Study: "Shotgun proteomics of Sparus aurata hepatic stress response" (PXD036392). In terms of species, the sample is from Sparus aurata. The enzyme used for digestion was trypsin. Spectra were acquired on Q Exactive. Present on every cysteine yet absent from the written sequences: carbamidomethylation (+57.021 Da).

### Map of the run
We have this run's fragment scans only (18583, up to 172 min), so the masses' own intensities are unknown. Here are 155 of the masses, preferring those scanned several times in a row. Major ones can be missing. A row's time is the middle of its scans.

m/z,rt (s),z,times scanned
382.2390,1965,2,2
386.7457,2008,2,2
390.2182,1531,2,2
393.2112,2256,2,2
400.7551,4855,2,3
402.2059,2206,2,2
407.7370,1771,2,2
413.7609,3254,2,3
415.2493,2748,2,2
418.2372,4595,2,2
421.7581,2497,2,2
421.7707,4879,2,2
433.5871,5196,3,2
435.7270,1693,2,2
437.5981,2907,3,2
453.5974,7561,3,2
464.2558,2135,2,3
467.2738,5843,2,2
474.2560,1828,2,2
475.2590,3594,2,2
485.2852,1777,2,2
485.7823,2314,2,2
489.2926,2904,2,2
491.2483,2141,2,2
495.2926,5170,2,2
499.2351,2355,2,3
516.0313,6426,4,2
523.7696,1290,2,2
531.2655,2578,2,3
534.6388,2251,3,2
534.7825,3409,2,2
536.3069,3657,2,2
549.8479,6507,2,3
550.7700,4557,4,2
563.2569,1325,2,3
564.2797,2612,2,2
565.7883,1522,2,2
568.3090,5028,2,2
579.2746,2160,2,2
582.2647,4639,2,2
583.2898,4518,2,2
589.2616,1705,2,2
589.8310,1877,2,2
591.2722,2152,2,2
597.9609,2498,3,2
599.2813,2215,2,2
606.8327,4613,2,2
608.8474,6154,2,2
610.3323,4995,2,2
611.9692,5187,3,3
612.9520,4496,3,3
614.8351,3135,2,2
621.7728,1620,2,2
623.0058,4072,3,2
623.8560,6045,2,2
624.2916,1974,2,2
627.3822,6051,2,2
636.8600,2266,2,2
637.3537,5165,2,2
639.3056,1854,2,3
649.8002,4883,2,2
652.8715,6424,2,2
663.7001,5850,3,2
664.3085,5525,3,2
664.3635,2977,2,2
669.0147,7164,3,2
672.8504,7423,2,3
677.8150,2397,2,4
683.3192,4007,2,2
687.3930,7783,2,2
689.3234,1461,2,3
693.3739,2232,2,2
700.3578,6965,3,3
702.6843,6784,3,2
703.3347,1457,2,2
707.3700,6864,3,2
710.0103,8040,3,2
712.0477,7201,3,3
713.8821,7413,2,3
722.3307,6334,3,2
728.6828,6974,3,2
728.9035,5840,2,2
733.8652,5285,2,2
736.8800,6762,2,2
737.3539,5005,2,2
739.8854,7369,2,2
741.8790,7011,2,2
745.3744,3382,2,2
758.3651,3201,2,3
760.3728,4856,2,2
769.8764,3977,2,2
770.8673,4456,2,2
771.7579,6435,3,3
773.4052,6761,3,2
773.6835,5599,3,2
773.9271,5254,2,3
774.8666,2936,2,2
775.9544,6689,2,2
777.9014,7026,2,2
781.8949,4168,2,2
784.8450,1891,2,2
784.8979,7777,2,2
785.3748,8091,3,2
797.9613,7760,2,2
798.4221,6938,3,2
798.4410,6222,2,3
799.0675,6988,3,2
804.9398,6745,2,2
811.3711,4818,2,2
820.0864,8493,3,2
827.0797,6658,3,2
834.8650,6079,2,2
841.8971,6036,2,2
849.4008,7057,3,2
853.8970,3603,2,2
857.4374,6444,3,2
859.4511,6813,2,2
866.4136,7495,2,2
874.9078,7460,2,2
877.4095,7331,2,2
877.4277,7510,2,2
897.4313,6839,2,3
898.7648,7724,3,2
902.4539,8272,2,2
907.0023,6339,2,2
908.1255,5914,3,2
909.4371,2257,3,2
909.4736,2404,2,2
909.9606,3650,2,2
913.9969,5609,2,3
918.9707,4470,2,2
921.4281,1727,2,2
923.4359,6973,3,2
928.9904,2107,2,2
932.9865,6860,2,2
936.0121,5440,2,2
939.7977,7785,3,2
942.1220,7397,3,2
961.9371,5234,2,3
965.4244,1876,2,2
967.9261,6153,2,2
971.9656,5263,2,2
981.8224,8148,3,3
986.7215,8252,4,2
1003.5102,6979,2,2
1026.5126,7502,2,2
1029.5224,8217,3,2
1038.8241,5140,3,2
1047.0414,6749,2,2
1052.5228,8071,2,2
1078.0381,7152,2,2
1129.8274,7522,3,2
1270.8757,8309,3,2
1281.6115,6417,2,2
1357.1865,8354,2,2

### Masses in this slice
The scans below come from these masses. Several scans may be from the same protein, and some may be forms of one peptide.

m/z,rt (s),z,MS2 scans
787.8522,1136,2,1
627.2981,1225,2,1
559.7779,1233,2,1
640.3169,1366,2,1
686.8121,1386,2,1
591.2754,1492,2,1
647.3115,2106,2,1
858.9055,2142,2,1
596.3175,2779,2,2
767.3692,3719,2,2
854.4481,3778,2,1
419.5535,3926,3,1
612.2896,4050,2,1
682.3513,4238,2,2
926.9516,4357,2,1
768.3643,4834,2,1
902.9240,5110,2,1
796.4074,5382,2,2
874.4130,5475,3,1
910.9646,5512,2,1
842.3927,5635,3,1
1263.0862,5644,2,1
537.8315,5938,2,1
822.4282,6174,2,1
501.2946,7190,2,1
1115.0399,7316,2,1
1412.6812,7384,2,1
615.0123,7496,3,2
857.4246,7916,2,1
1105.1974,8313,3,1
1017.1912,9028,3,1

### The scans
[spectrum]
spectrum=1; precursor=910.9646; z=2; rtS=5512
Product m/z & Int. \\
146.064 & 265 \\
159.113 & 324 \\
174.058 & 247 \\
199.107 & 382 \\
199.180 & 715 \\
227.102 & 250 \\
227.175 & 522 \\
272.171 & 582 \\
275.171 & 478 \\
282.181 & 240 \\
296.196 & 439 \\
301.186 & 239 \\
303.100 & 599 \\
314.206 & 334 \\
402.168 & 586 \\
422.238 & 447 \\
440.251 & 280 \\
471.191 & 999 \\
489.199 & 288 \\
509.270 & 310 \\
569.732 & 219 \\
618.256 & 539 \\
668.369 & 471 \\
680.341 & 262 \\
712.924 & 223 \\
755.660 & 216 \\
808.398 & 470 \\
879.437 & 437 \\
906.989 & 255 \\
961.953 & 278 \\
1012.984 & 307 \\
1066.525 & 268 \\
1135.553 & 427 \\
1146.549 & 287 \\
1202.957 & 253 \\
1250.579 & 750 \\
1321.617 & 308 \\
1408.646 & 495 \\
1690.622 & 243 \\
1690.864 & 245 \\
Candidate: ILSVSAN[Deamidated]GQAAQFTMGPK (prob. 0.99)
Source protein: Leukotriene A(4) hydrolase (LTA4H, A0A671UFN3)
Peak assignments: a(2) 199.180 | b(2) 227.175 | b(3)-H2O 296.196 | y(3) 301.186 | b(3) 314.206 | y(6) 680.341 | y(7) 808.398 | y(8) 879.437 | y(11) 1135.553 | y(12) 1250.579 | y(13) 1321.617 | y(14) 1408.646

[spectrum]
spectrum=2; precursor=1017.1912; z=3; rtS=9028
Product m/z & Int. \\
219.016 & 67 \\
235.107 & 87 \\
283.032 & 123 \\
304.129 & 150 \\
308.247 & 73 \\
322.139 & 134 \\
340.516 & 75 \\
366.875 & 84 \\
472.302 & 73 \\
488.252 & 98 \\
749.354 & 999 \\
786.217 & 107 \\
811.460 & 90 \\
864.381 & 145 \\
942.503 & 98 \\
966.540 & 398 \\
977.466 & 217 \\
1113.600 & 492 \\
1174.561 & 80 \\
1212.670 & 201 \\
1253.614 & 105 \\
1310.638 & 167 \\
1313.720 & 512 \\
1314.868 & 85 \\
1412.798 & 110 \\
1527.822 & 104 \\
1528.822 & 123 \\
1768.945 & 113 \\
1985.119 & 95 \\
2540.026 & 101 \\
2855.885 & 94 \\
Candidate: LLSPESALMLLEAQAATGYIIDPAYNER (prob. 0.90)
Source protein: Desmoplakin (DSP, A0A671Y523)
Peak assignments: internal TGY-H2O 304.129 | internal TGY 322.139 | y(6) 749.354 | b(8) 811.460 | y(7) 864.381 | b(9) 942.503 | y(8) 977.466 | y(10) 1253.614 | y(11) 1310.638

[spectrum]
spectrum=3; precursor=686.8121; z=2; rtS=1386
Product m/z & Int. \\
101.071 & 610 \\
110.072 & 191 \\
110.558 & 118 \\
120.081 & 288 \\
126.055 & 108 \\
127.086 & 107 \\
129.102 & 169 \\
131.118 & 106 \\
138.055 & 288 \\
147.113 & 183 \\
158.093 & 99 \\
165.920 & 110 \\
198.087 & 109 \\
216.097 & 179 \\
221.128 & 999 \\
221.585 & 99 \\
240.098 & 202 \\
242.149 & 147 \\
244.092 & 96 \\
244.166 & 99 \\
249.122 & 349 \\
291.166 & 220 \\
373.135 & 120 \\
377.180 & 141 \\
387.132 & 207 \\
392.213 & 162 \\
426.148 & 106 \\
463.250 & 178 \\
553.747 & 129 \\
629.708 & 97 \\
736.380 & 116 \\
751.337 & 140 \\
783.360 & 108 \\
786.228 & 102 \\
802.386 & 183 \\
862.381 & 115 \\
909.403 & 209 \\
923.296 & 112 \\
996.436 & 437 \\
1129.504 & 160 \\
Candidate: TFQSSACQATSGK (prob. 0.99)
Source protein: Angio-associated migratory cell protein (AAMP, A0A671X377)
Peak assignments: immonium Q 101.071 | immonium F 120.081 | y(1)-H2O 129.102 | y(1) 147.113 | internal QS-H2O 198.087 | internal QS 216.097 | a(2) 221.128 | b(2) 249.122 | y(3) 291.166 | b(3) 377.180 | y(4) 392.213 | y(5) 463.250 | y(11)-H2O++ 553.747 | y(7) 751.337 | y(9) 909.403 | y(10) 996.436

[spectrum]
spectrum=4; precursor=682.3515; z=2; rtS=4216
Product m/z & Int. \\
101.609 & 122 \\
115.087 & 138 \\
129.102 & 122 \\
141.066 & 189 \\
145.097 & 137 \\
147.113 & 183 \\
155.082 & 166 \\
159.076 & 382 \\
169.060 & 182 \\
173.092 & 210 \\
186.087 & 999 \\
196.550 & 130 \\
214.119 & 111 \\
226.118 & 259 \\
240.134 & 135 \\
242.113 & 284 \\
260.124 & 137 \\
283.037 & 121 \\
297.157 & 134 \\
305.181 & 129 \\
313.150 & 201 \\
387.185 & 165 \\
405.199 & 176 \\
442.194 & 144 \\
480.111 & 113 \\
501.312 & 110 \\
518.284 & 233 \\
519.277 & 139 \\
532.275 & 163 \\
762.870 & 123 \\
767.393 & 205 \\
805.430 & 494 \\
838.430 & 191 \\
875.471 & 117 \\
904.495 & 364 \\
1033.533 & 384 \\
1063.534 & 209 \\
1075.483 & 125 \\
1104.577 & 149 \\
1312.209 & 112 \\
Candidate: TGTAEVSSILEEK (prob. 0.99)
Source protein: ATP synthase subunit alpha (ATP5F1A, A0A671TQ15)
Peak assignments: y(1)-H2O 129.102 | b(2)-H2O 141.066 | internal TA-CO 145.097 | y(1) 147.113 | internal TA-H2O 155.082 | b(2) 159.076 | internal TA 173.092 | b(3)-H2O 242.113 | b(3) 260.124 | b(4)-H2O 313.150 | y(3)-H2O 387.185 | y(3) 405.199 | b(5)-H2O 442.194 | y(4) 518.284 | y(7) 805.430 | y(8) 904.495 | y(9) 1033.533 | y(10) 1104.577

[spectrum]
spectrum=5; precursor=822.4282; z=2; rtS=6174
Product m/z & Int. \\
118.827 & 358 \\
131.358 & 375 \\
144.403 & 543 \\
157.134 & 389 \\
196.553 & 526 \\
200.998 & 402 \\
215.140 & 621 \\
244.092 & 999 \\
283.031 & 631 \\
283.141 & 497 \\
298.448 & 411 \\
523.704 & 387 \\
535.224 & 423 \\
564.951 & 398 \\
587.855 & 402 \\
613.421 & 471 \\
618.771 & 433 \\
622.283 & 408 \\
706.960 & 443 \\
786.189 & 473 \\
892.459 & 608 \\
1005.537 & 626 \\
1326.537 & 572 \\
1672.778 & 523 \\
Candidate: QDLPNALSVTELTDK (prob. 0.60)
Source protein: a variant or close relative of ADP-ribosylation factor (arf2a, A0A671Y214), if the peptide is right
Peak assignments: b(2) 244.092 | internal PNA 283.141 | b(6)-NH3 622.283 | y(8) 892.459 | y(9) 1005.537

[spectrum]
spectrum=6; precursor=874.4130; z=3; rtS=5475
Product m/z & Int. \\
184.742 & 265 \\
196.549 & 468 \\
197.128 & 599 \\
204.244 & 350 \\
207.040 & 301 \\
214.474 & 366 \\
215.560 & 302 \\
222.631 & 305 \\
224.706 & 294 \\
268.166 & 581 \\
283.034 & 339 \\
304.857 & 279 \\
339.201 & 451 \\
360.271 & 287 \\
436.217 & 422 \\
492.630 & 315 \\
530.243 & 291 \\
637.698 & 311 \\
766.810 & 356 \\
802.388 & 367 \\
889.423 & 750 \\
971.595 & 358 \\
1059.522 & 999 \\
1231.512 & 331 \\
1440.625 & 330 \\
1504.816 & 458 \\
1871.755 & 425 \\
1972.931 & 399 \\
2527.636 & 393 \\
Candidate: PVAANLCIGPEGDMHGISPAECAVR (prob. 0.90)
Source protein: Betaine homocysteine methyltransferase 6 (BHMT6, A0A0A6YZ07)
Peak assignments: b(2) 197.128 | b(3) 268.166 | b(4) 339.201 | b(5)-NH3 436.217 | y(7) 802.388 | y(8) 889.423 | y(10) 1059.522

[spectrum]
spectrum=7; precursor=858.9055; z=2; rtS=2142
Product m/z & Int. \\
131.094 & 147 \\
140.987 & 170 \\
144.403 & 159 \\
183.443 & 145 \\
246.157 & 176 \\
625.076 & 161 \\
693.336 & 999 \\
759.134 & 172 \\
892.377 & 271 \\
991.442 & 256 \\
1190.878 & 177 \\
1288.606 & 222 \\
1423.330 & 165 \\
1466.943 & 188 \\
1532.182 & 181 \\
Candidate: TETPPVTVGSGSENDAR (prob. 0.90)
Source protein: alpha-1,2-Mannosidase (MAN1C1, A0A671WNB0)
Peak assignments: y(2) 246.157 | y(14)++ 693.336 | y(9) 892.377 | y(10) 991.442 | y(13) 1288.606

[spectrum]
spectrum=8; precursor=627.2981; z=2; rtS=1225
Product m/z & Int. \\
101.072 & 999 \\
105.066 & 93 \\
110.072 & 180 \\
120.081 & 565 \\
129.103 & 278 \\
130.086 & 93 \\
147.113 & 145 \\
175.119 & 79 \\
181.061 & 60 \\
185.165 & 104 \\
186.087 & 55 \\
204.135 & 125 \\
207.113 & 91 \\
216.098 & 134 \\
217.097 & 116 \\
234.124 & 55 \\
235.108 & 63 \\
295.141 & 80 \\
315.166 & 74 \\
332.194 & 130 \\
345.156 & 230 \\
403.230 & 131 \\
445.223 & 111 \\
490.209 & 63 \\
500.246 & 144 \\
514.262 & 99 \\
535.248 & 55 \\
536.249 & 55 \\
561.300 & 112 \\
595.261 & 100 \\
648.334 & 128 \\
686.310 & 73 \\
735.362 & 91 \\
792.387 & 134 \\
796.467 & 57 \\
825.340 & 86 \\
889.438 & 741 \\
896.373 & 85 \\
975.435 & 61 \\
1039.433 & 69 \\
Candidate: FSQPGSSSAAQGK via the M+2 peak (prob. 0.80); or FSQ[Deamidated]PGSSSAAQGK via the M+1 peak (prob. 0.10)
Either deamidation, or the instrument picked a heavier isotope.
Source protein: Lipase maturation factor (LMF1, A0A671YBT2)
Peak assignments (first sequence): immonium Q 101.072 | immonium F 120.081 | y(1)-H2O 129.103 | y(1)-NH3 130.086 | y(1) 147.113 | internal QG 186.087 | y(2) 204.135 | a(2) 207.113 | internal SQ 216.098 | b(2)-H2O 217.097 | b(2) 235.108 | y(3)-NH3 315.166 | y(3) 332.194 | b(3)-H2O 345.156 | y(4) 403.230 | y(10)++ 445.223 | y(11)-H2O++ 500.246 | y(6) 561.300 | y(7) 648.334 | y(8) 735.362 | y(9) 792.387 | y(10) 889.438

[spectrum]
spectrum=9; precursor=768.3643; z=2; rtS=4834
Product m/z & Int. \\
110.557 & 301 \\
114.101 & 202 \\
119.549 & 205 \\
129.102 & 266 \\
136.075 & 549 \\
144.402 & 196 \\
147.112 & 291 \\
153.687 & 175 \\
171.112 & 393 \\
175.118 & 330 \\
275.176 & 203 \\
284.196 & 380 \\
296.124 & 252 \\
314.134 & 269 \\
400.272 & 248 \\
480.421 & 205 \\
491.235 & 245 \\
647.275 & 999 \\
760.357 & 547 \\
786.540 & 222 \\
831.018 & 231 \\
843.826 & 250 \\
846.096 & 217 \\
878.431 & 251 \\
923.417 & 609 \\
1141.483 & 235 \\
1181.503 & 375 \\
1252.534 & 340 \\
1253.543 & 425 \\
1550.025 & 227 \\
Candidate: unassigned

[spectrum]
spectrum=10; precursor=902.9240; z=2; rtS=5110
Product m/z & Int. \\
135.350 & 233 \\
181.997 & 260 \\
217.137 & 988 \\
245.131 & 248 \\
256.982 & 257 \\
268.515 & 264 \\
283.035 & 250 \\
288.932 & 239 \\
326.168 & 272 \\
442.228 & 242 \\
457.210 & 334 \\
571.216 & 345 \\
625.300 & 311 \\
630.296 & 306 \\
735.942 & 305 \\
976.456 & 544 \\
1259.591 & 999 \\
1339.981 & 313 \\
Candidate: MIETAPWGDDQATIEK (prob. 0.60)
Source protein: Desmoplakin (DSP, A0A671Y523), if the peptide is right
Peak assignments: a(2) 217.137 | b(2) 245.131 | b(4)-H2O 457.210 | internal PWGDD 571.216 | b(6)-H2O 625.300 | y(11)++ 630.296 | y(9) 976.456 | y(11) 1259.591

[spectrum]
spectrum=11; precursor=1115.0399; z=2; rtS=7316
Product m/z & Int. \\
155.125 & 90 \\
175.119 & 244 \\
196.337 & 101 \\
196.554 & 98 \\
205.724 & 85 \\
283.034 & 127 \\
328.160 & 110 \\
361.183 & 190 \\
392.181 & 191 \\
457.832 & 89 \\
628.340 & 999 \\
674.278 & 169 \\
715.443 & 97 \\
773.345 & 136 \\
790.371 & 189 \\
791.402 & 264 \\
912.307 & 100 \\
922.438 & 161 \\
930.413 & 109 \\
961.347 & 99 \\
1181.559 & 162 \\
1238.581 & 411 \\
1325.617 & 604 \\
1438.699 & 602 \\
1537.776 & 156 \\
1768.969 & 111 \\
Candidate: unassigned

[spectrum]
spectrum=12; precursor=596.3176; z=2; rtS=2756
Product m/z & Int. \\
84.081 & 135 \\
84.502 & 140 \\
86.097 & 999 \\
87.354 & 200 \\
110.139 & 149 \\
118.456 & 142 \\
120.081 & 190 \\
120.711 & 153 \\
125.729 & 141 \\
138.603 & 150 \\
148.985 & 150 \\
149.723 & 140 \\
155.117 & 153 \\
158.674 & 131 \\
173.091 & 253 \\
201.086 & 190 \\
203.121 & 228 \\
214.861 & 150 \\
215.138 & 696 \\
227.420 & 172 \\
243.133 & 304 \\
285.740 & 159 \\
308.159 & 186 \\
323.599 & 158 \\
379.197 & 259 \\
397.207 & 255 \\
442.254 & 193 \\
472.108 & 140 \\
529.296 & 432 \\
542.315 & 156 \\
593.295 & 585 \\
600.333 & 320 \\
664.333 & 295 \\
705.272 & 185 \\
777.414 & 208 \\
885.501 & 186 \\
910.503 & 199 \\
Candidate: EITALAPTTM[Oxidation]K (prob. 0.90)
Source protein: a variant or close relative of Actin gamma 1 (actb2, A0A671WC55)
Peak assignments: immonium K-NH3 84.081 | immonium L/I 86.097 | a(2) 215.138 | b(2) 243.133 | b(4)-H2O 397.207 | y(5)-CH4SO 529.296 | y(5) 593.295 | y(6)-CH4SO 600.333 | y(6) 664.333 | y(7) 777.414 | y(9)-CH4SO 885.501

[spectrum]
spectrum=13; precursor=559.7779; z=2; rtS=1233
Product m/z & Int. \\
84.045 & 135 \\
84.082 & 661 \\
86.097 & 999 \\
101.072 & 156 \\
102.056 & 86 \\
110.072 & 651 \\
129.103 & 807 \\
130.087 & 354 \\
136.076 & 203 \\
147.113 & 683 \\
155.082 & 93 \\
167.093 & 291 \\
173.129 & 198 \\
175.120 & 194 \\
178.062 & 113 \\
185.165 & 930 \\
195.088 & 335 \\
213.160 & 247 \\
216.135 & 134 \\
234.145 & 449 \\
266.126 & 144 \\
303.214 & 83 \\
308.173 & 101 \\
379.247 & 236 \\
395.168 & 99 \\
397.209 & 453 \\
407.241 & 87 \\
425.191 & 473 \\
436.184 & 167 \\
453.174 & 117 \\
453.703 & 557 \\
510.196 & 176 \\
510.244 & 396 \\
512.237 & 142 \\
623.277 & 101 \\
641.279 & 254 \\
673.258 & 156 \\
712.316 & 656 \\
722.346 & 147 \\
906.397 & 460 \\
Candidate: VLGHAEDYSK (prob. 0.99)
Source protein: Very-long-chain (3R)-3-hydroxyacyl-CoA dehydratase (HACD2, A0A671X5E6)
Peak assignments: immonium E-H2O 84.045 | immonium K-NH3 84.082 | immonium L/I 86.097 | immonium E 102.056 | immonium H 110.072 | y(1)-H2O 129.103 | y(1)-NH3 130.087 | immonium Y 136.076 | y(1) 147.113 | internal GH-CO 167.093 | a(2) 185.165 | internal GH 195.088 | b(2) 213.160 | y(2)-H2O 216.135 | y(2) 234.145 | internal GHA 266.126 | internal LGH 308.173 | a(4) 379.247 | internal GHAE 395.168 | y(3) 397.209 | b(4) 407.241 | y(7)++ 425.191 | internal HAED 453.174 | y(8)++ 453.703 | y(9)++ 510.244 | y(4) 512.237 | y(5) 641.279 | y(6) 712.316 | b(7) 722.346 | y(8) 906.397

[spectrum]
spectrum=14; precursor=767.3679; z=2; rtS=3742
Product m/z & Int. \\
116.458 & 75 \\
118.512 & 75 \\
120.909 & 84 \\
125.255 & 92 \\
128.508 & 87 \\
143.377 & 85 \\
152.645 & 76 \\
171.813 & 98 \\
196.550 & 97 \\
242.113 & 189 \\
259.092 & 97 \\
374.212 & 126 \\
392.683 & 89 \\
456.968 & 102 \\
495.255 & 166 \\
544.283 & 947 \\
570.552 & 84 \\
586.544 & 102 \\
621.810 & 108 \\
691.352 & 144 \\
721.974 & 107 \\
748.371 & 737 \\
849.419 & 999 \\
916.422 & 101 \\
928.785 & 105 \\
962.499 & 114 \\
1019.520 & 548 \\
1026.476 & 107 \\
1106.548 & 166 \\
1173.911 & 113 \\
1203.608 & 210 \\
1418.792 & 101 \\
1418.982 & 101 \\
Candidate: GDTGPSGLTGFP[Oxidation]GAAGR (prob. 0.70)
Source protein: Collagen, type I, alpha 2 (COL1A2, A0A671TPX8), if the peptide is right
Peak assignments: internal GPS 242.113 | y(4) 374.212 | y(6) 544.283 | y(14)-H2O++ 621.810 | y(7) 691.352 | y(8) 748.371 | y(9) 849.419 | y(10) 962.499 | y(11) 1019.520 | y(12) 1106.548 | y(13) 1203.608

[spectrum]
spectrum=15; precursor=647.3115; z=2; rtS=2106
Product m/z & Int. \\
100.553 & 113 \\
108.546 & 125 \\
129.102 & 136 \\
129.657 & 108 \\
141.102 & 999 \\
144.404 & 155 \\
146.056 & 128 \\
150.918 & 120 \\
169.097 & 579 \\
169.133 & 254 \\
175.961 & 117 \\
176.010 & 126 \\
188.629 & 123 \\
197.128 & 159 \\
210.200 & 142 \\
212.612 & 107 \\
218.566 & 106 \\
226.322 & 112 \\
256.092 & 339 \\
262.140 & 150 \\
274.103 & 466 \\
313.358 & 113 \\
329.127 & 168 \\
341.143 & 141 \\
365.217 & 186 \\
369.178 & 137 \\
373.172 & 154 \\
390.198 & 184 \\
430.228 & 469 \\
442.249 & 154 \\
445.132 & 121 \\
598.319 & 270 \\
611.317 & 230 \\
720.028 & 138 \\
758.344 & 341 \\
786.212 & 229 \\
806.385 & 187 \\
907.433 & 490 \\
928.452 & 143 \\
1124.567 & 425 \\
Candidate: DGTLTSSEIQDK (prob. 0.90)
Source protein: Desmoplakin (DSP, A0A671Y523)
Peak assignments: y(1)-H2O 129.102 | b(3)-H2O 256.092 | y(2) 262.140 | b(3) 274.103 | b(4)-H2O 369.178 | y(3)-NH3 373.172 | y(3) 390.198 | y(7) 806.385 | y(8) 907.433
Probable co-eluting peptide: APPVAVCPAPADK [z=2] - b(2) 169.097 | b(4) 365.217 | y(4) 430.228 | y(6) 598.319 | y(7) 758.344 | y(9) 928.452 | y(11) 1124.567

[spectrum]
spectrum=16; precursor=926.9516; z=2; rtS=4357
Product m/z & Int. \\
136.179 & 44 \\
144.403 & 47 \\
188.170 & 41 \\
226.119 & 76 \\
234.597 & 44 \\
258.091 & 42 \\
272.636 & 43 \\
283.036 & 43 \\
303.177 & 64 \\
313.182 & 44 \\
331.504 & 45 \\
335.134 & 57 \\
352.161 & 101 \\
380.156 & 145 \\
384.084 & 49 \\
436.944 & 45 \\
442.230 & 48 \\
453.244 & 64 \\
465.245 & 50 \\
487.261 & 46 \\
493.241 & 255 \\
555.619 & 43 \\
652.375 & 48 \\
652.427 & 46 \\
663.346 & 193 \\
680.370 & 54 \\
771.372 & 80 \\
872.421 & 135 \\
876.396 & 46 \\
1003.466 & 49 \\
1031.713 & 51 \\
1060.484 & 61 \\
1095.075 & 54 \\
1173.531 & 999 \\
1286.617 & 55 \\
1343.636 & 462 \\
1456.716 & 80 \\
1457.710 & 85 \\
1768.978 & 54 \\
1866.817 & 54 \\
Candidate: GPAGNIGLP[Oxidation]GMTGPQGEAGR (prob. 0.65); or GPAGNIGLPGM[Oxidation]TGPQGEAGR (prob. 0.35)
The peaks do not settle the modification site.
Source protein: Collagen, type I, alpha 2 (COL1A2, A0A671TPX8)
Peak assignments (first sequence): b(3) 226.119 | y(3) 303.177 | b(5)-NH3 380.156 | internal PAGNI 453.244 | b(6)-NH3 493.241 | a(8) 652.375 | b(8)-NH3 663.346 | b(8) 680.370 | y(8) 771.372 | y(9) 872.421 | y(10) 1003.466 | y(11) 1060.484 | y(12) 1173.531 | y(13) 1286.617 | y(14) 1343.636 | y(15) 1456.716 | y(15) isotope 1457.710

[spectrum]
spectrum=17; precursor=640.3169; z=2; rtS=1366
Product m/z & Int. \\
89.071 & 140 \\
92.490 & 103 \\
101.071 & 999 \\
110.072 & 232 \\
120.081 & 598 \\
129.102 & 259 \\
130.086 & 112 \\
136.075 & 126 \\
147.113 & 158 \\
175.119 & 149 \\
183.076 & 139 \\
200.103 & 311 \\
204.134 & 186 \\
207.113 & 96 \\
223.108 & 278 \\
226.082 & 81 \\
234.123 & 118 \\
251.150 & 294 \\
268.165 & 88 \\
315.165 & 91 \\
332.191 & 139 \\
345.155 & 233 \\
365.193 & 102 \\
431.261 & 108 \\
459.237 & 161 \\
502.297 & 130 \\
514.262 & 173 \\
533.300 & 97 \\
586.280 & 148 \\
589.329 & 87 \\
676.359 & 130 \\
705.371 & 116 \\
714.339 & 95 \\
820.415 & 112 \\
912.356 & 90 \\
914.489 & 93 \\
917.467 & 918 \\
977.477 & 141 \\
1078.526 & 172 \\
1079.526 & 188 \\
Candidate: FSQPGSSSAVQGK (prob. 0.99)
Source protein: a variant or close relative of Lipase maturation factor (LMF1, A0A671YBT2)
Peak assignments: immonium Q 101.071 | immonium F 120.081 | y(1)-H2O 129.102 | y(1)-NH3 130.086 | y(1) 147.113 | y(2) 204.134 | a(2) 207.113 | y(3)-NH3 315.165 | y(3) 332.191 | b(3)-H2O 345.155 | y(4) 431.261 | y(10)++ 459.237 | y(5) 502.297 | y(11)-H2O++ 514.262 | y(6) 589.329 | y(7) 676.359 | y(9) 820.415 | y(10) 917.467

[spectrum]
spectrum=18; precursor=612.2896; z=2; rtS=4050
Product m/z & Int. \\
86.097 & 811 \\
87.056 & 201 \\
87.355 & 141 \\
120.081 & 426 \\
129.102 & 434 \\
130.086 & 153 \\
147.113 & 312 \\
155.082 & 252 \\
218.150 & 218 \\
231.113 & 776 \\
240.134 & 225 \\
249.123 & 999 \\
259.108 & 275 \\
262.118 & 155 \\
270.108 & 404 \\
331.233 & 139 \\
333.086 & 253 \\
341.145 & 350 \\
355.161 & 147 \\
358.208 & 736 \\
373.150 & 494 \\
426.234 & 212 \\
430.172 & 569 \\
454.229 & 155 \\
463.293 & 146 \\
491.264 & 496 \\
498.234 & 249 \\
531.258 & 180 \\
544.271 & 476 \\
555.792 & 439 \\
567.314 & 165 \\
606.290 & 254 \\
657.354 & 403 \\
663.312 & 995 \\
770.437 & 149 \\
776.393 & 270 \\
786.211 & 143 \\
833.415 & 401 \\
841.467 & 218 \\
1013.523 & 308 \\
Candidate: EFNGLGDCLAK (prob. 0.99)
Source protein: ADP/ATP translocase (si:dkey-251i10.1, A0A671YVT8)
Peak assignments: immonium L/I 86.097 | immonium N 87.056 | immonium F 120.081 | y(1)-H2O 129.102 | y(1)-NH3 130.086 | y(1) 147.113 | y(2) 218.150 | a(2) 249.123 | b(2)-H2O 259.108 | internal FN 262.118 | y(3) 331.233 | internal GDC 333.086 | b(3)-H2O 373.150 | b(4)-H2O 430.172 | y(4) 491.264 | y(5) 606.290 | y(6) 663.312 | y(7) 776.393 | y(8) 833.415

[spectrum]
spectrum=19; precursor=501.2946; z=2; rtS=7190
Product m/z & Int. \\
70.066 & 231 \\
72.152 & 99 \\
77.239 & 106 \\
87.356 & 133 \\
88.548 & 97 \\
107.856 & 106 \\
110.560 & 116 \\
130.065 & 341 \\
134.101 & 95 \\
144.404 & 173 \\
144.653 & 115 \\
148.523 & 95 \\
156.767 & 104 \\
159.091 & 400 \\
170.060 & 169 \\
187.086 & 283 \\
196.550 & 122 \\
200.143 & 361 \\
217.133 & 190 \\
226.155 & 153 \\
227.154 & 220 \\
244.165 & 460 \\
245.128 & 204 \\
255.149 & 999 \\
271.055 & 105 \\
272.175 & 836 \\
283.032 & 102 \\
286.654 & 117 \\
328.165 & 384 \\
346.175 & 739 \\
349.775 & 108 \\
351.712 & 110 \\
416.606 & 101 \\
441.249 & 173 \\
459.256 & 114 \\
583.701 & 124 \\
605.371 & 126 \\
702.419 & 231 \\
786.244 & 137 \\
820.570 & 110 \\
Candidate: WLPFTIPK (prob. 0.90)
Source protein: Homogentisate 1,2-dioxygenase (HGD, A0A671WMF0)
Peak assignments: immonium P 70.066 | immonium W 159.091 | y(2)-H2O 226.155 | y(2) 244.165 | a(2) 272.175 | internal PFT-H2O 328.165 | internal PFT 346.175 | y(6)++ 351.712 | y(5) 605.371 | y(6) 702.419

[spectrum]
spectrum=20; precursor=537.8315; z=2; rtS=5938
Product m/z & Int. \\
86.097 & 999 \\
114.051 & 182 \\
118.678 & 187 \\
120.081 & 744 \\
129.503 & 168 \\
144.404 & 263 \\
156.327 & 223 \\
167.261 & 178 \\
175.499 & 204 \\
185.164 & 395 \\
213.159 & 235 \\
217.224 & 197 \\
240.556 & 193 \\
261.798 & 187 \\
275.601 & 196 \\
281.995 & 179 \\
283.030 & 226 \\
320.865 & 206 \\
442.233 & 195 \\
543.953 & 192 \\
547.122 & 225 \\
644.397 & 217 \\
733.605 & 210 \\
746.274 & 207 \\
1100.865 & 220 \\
Candidate: VIAFSPLLSK (prob. 0.60)
Source protein: Cysteine sulfinic acid decarboxylase (CSAD, A0A671X7D9), if the peptide is right
Peak assignments: immonium L/I 86.097 | immonium F 120.081 | a(2) 185.164 | b(2) 213.159 | y(6) 644.397

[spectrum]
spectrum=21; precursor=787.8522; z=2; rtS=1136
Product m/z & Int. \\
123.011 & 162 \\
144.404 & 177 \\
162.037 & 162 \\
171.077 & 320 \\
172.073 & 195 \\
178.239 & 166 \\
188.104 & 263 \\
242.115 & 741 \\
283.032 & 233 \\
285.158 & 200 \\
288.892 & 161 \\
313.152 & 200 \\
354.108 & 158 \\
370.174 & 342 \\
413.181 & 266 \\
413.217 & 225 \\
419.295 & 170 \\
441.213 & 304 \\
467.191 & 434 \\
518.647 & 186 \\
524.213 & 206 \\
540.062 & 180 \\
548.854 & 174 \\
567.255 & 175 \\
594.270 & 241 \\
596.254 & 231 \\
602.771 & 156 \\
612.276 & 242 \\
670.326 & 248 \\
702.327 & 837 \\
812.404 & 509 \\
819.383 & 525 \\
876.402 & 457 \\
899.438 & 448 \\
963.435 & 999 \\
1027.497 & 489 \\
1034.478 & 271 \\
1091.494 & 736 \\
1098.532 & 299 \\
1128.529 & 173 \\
Candidate: GNP[Oxidation]GAAGASGPQGSM[Oxidation]GAR (prob. 0.35)
Source protein: Collagen, type I, alpha 2 (COL1A2, A0A671TPX8), if the peptide is right
Peak assignments: internal P[Oxidation]G 171.077 | b(2) 172.073 | internal P[Oxidation]GA 242.115 | internal P[Oxidation]GAA 313.152 | internal SGPQ 370.174 | b(5) 413.181 | internal P[Oxidation]GAAGA 441.213 | b(6)-NH3 467.191 | b(7)-NH3 524.213 | y(6) 594.270 | b(8) 612.276 | y(16)-CH4SO++ 670.326 | y(16)++ 702.327 | y(9)-CH4SO 812.404 | y(8) 819.383 | y(9) 876.402 | y(10)-CH4SO 899.438 | y(10) 963.435 | y(12)-CH4SO 1027.497 | y(11) 1034.478 | y(12) 1091.494 | y(13)-CH4SO 1098.532

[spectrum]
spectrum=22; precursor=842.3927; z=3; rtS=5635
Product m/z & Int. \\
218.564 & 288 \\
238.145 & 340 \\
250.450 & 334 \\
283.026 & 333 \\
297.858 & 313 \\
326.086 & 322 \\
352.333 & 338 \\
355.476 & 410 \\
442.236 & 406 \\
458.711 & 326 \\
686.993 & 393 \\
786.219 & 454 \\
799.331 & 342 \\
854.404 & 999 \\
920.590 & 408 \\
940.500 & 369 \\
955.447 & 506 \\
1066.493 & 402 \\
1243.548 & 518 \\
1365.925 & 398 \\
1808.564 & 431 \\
Candidate: EVANEGDALVAGGVCQTPSYLSCK (prob. 0.60)
Source protein: Betaine homocysteine methyltransferase 6 (BHMT6, A0A0A6YZ07), if the peptide is right
Peak assignments: y(7) 854.404 | y(8) 955.447 | y(9)-NH3 1066.493 | y(10) 1243.548

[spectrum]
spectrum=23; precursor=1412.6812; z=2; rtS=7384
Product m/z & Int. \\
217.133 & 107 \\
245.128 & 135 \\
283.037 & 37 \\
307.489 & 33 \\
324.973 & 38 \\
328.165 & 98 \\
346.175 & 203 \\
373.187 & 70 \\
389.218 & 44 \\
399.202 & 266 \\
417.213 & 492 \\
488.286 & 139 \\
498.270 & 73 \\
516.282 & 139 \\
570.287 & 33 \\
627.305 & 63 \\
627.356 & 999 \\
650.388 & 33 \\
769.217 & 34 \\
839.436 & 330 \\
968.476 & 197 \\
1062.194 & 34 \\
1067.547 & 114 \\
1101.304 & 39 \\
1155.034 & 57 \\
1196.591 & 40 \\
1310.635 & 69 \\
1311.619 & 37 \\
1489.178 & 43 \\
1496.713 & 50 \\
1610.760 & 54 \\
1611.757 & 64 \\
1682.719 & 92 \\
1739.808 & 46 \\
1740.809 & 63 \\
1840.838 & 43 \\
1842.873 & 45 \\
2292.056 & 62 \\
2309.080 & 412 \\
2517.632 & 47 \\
Candidate: PFTAVPSGNLTENWNEVEPDPNQLR (prob. 0.99)
Source protein: Homogentisate 1,2-dioxygenase (HGD, A0A671WMF0)
Peak assignments: a(2) 217.133 | b(2) 245.128 | b(3)-H2O 328.165 | b(3) 346.175 | a(4) 389.218 | b(4)-H2O 399.202 | b(4) 417.213 | a(5) 488.286 | b(5)-H2O 498.270 | b(5) 516.282 | internal PSGNLT 570.287 | y(5) 627.356 | y(7) 839.436 | y(8) 968.476 | y(9) 1067.547 | y(20)++ 1155.034 | y(10) 1196.591 | y(11) 1310.635 | b(13)-NH3 1311.619 | y(12) 1496.713 | y(13) 1610.760 | y(13) isotope 1611.757 | y(14) 1739.808 | y(14) isotope 1740.809 | y(15) 1840.838 | y(20)-NH3 2292.056 | y(20) 2309.080

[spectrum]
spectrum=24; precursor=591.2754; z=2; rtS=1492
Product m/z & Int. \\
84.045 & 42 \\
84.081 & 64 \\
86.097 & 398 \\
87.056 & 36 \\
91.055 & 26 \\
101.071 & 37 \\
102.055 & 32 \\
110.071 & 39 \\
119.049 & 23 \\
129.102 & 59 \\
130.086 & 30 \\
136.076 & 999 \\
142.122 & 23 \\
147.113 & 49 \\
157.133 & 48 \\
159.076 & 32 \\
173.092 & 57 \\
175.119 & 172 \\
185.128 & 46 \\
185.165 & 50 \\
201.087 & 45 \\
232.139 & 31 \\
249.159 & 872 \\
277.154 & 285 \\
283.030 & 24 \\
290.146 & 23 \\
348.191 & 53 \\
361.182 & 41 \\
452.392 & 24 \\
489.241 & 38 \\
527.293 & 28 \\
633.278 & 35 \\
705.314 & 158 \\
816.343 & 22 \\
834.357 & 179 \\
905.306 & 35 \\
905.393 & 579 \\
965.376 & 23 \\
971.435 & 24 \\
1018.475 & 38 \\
Candidate: YLAEDTQADR (prob. 0.99)
Source protein: Arylsulfatase D (ARSD, A0A671Z4E4)
Peak assignments: immonium E-H2O 84.045 | immonium L/I 86.097 | immonium Q 101.071 | immonium E 102.055 | immonium Y 136.076 | internal LA-CO 157.133 | internal AE-CO 173.092 | y(1) 175.119 | internal LA 185.128 | internal AE 201.087 | a(2) 249.159 | b(2) 277.154 | y(2) 290.146 | b(3) 348.191 | y(3) 361.182 | y(4) 489.241 | y(6) 705.314 | y(7)-H2O 816.343 | y(7) 834.357 | y(8) 905.393 | y(9) 1018.475

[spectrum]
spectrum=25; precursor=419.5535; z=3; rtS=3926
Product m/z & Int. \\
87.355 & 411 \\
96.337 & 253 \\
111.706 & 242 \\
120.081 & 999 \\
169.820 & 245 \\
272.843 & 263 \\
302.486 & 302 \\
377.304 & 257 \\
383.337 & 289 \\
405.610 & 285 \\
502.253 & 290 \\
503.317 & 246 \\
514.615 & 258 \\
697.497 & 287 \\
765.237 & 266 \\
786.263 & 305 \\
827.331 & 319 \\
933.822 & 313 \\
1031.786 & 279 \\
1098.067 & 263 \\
Candidate: EATSLHDIKDK (prob. 0.60)
Source protein: PTPRF interacting protein alpha 3 (PPFIA3, A0A671Y9R8), if the peptide is right
Peak assignments: b(5) 502.253 | y(4) 503.317

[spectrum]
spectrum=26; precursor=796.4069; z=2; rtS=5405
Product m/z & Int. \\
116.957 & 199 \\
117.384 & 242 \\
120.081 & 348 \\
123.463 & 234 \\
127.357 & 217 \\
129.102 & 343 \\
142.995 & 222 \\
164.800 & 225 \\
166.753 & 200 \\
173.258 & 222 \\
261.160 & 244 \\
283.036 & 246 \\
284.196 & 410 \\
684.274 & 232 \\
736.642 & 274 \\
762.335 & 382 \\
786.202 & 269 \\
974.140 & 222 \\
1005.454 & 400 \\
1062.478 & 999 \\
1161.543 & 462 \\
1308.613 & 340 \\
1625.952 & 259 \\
Candidate: no peptide assigned

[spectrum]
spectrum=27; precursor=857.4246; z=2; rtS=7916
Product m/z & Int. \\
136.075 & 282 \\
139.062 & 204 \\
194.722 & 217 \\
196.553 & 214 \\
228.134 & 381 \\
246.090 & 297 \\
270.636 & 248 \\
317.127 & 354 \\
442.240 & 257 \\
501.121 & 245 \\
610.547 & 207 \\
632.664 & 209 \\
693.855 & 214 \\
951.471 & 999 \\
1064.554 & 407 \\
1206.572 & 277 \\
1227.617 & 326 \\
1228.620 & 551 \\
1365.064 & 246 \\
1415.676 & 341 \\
Candidate: INAGMYIFNPSMLSR (prob. 0.90)
Source protein: mannose-1-phosphate guanylyltransferase (GMPPB, A0A671XWE4)
Peak assignments: immonium Y 136.075 | b(2) 228.134 | y(8) 951.471 | y(9) 1064.554 | y(10) 1227.617 | y(12) 1415.676

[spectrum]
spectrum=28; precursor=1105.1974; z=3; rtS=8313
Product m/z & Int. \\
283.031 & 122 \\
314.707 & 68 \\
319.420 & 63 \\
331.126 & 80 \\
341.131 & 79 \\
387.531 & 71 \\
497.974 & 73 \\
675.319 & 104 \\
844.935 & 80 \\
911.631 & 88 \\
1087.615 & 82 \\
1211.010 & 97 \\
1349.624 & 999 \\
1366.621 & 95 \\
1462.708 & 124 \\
Candidate: VTM[Oxidation]NQQEFTLSAGDSLLIPEQSQYQWQR (prob. 0.60)
Source protein: 3-hydroxyanthranilate 3,4-dioxygenase (HAAO, A0A671V7P0), if the peptide is right
Peak assignments: internal SAGD 331.126 | y(10)++ 675.319 | y(13)++ 844.935 | y(10) 1349.624 | b(12) 1366.621 | y(11) 1462.708

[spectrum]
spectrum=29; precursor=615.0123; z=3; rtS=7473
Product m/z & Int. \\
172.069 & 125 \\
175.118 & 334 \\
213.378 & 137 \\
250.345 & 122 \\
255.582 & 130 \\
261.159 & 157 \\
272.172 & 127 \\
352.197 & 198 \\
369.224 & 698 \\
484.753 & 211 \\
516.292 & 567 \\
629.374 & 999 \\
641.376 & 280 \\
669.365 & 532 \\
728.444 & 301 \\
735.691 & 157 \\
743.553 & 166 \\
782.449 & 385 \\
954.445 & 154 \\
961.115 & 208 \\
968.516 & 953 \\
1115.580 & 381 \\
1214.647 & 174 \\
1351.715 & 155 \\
Candidate: STRPGVAIADFVIFPPR (prob. 0.99)
Source protein: Homogentisate 1,2-dioxygenase (HGD, A0A671WMF0)
Peak assignments: y(1) 175.118 | internal IF 261.159 | y(2) 272.172 | y(3)-NH3 352.197 | y(3) 369.224 | y(4) 516.292 | y(5) 629.374 | b(7) 669.365 | y(6) 728.444 | b(8) 782.449 | b(10) 968.516 | b(11) 1115.580 | b(12) 1214.647

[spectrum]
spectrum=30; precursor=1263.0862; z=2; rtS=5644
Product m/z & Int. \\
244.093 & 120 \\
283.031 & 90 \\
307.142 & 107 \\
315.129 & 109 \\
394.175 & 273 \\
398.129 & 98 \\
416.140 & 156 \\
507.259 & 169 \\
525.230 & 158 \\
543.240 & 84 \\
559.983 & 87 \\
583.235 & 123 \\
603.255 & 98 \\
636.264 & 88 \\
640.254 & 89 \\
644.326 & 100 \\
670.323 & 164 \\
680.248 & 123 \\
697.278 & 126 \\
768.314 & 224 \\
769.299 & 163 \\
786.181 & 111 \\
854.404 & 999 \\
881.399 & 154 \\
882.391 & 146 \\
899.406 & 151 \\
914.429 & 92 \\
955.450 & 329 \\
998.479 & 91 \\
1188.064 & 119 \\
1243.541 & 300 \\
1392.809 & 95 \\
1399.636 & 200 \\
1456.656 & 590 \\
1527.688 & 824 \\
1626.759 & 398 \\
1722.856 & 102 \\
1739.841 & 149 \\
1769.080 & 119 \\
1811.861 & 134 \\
Candidate: EVANEGDALVAGGVCQTPSYLSCK (prob. 0.99)
Source protein: Betaine homocysteine methyltransferase 6 (BHMT6, A0A0A6YZ07)
Peak assignments: internal NE 244.093 | y(2) 307.142 | internal ANE 315.129 | y(3) 394.175 | internal NEGD 416.140 | y(4) 507.259 | b(5)-H2O 525.230 | b(5) 543.240 | b(6)-NH3 583.235 | y(5) 670.323 | b(7)-H2O 697.278 | b(8)-H2O 768.314 | b(8)-NH3 769.299 | y(7) 854.404 | b(9)-H2O 881.399 | b(9)-NH3 882.391 | b(9) 899.406 | y(8) 955.450 | b(10) 998.479 | y(10) 1243.541 | y(12) 1399.636 | y(13) 1456.656 | y(14) 1527.688 | y(15) 1626.759 | y(16) 1739.841

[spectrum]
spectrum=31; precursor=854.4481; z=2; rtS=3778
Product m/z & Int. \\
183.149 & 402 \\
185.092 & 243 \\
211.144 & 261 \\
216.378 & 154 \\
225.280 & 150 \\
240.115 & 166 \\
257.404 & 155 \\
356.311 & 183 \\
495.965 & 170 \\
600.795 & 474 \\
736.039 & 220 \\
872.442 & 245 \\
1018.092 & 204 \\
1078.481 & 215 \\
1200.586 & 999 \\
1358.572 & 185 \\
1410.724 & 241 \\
Candidate: SPLPLPGSSPSPATTGNK (prob. 0.60)
Source protein: La ribonucleoprotein 1, translational regulator (LARP1, A0A671Y6Q2), if the peptide is right
Peak assignments: internal PL-CO 183.149 | b(2) 185.092 | internal PL 211.144 | y(13)++ 600.795 | y(9) 872.442 | y(13) 1200.586 | y(15) 1410.724

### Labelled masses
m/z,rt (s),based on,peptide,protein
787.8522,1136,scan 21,GNP[Oxidation]GAAGASGPQGSM[Oxidation]GAR (only a guess),"COL1A2, if the peptide is right"
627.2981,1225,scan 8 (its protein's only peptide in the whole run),FSQPGSSSAAQGK via the M+2 peak (uncertain),LMF1 (rests on one peptide)
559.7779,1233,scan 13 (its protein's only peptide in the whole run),VLGHAEDYSK,HACD2 (rests on one peptide)
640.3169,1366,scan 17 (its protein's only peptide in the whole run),FSQPGSSSAVQGK,a variant or close relative of LMF1 (rests on one peptide)
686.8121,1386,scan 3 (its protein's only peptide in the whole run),TFQSSACQATSGK,AAMP (rests on one peptide)
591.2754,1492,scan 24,YLAEDTQADR,ARSD
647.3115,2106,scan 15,DGTLTSSEIQDK,DSP
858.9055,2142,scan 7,TETPPVTVGSGSENDAR,MAN1C1
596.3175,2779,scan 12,EITALAPTTM[Oxidation]K,a variant or close relative of actb2
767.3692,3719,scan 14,GDTGPSGLTGFP[Oxidation]GAAGR (uncertain),"COL1A2, if the peptide is right"
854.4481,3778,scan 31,SPLPLPGSSPSPATTGNK (uncertain),"LARP1, if the peptide is right"
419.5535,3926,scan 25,EATSLHDIKDK (uncertain),"PPFIA3, if the peptide is right"
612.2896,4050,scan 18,EFNGLGDCLAK,si:dkey-251i10.1
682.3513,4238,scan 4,TGTAEVSSILEEK,ATP5F1A
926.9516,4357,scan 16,GPAGNIGLP[Oxidation]GMTGPQGEAGR (site uncertain),COL1A2
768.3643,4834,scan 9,unassigned,-
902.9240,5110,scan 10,MIETAPWGDDQATIEK (uncertain),"DSP, if the peptide is right"
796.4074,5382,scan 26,unassigned,-
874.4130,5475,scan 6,PVAANLCIGPEGDMHGISPAECAVR,BHMT6
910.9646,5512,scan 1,ILSVSAN[Deamidated]GQAAQFTMGPK,LTA4H
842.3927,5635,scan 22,EVANEGDALVAGGVCQTPSYLSCK (uncertain),"BHMT6, if the peptide is right"
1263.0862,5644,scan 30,EVANEGDALVAGGVCQTPSYLSCK,BHMT6
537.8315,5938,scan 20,VIAFSPLLSK (uncertain),"CSAD, if the peptide is right"
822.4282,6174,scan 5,QDLPNALSVTELTDK (uncertain),"a variant or close relative of arf2a, if the peptide is right"
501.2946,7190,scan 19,WLPFTIPK,HGD
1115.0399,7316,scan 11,unassigned,-
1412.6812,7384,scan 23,PFTAVPSGNLTENWNEVEPDPNQLR,HGD
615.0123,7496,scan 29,STRPGVAIADFVIFPPR,HGD
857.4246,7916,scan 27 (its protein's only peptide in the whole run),INAGMYIFNPSMLSR,GMPPB (rests on one peptide)
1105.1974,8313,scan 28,VTM[Oxidation]NQQEFTLSAGDSLLIPEQSQYQWQR (uncertain),"HAAO, if the peptide is right"
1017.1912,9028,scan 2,LLSPESALMLLEAQAATGYIIDPAYNER,DSP

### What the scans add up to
- Scans 2 and 15: 2 peptides of Desmoplakin (DSP, A0A671Y523). These scans cover residues 1884-1911 and 2083-2094 of its 2715 residues. Scan 10 may belong here too.
- Scans 6 and 30: 2 peptides of Betaine homocysteine methyltransferase 6 (BHMT6, A0A0A6YZ07). These scans cover residues 102-125 and 173-197 of its 397 residues. Scan 22 may belong here too.
- Scans 8 and 17: 2 peptides of Lipase maturation factor (LMF1, A0A671YBT2) or of its close relatives.
- Scans 19, 23 and 29: 3 peptides of Homogentisate 1,2-dioxygenase (HGD, A0A671WMF0). These scans cover residues 72-104 and 315-331 of its 453 residues.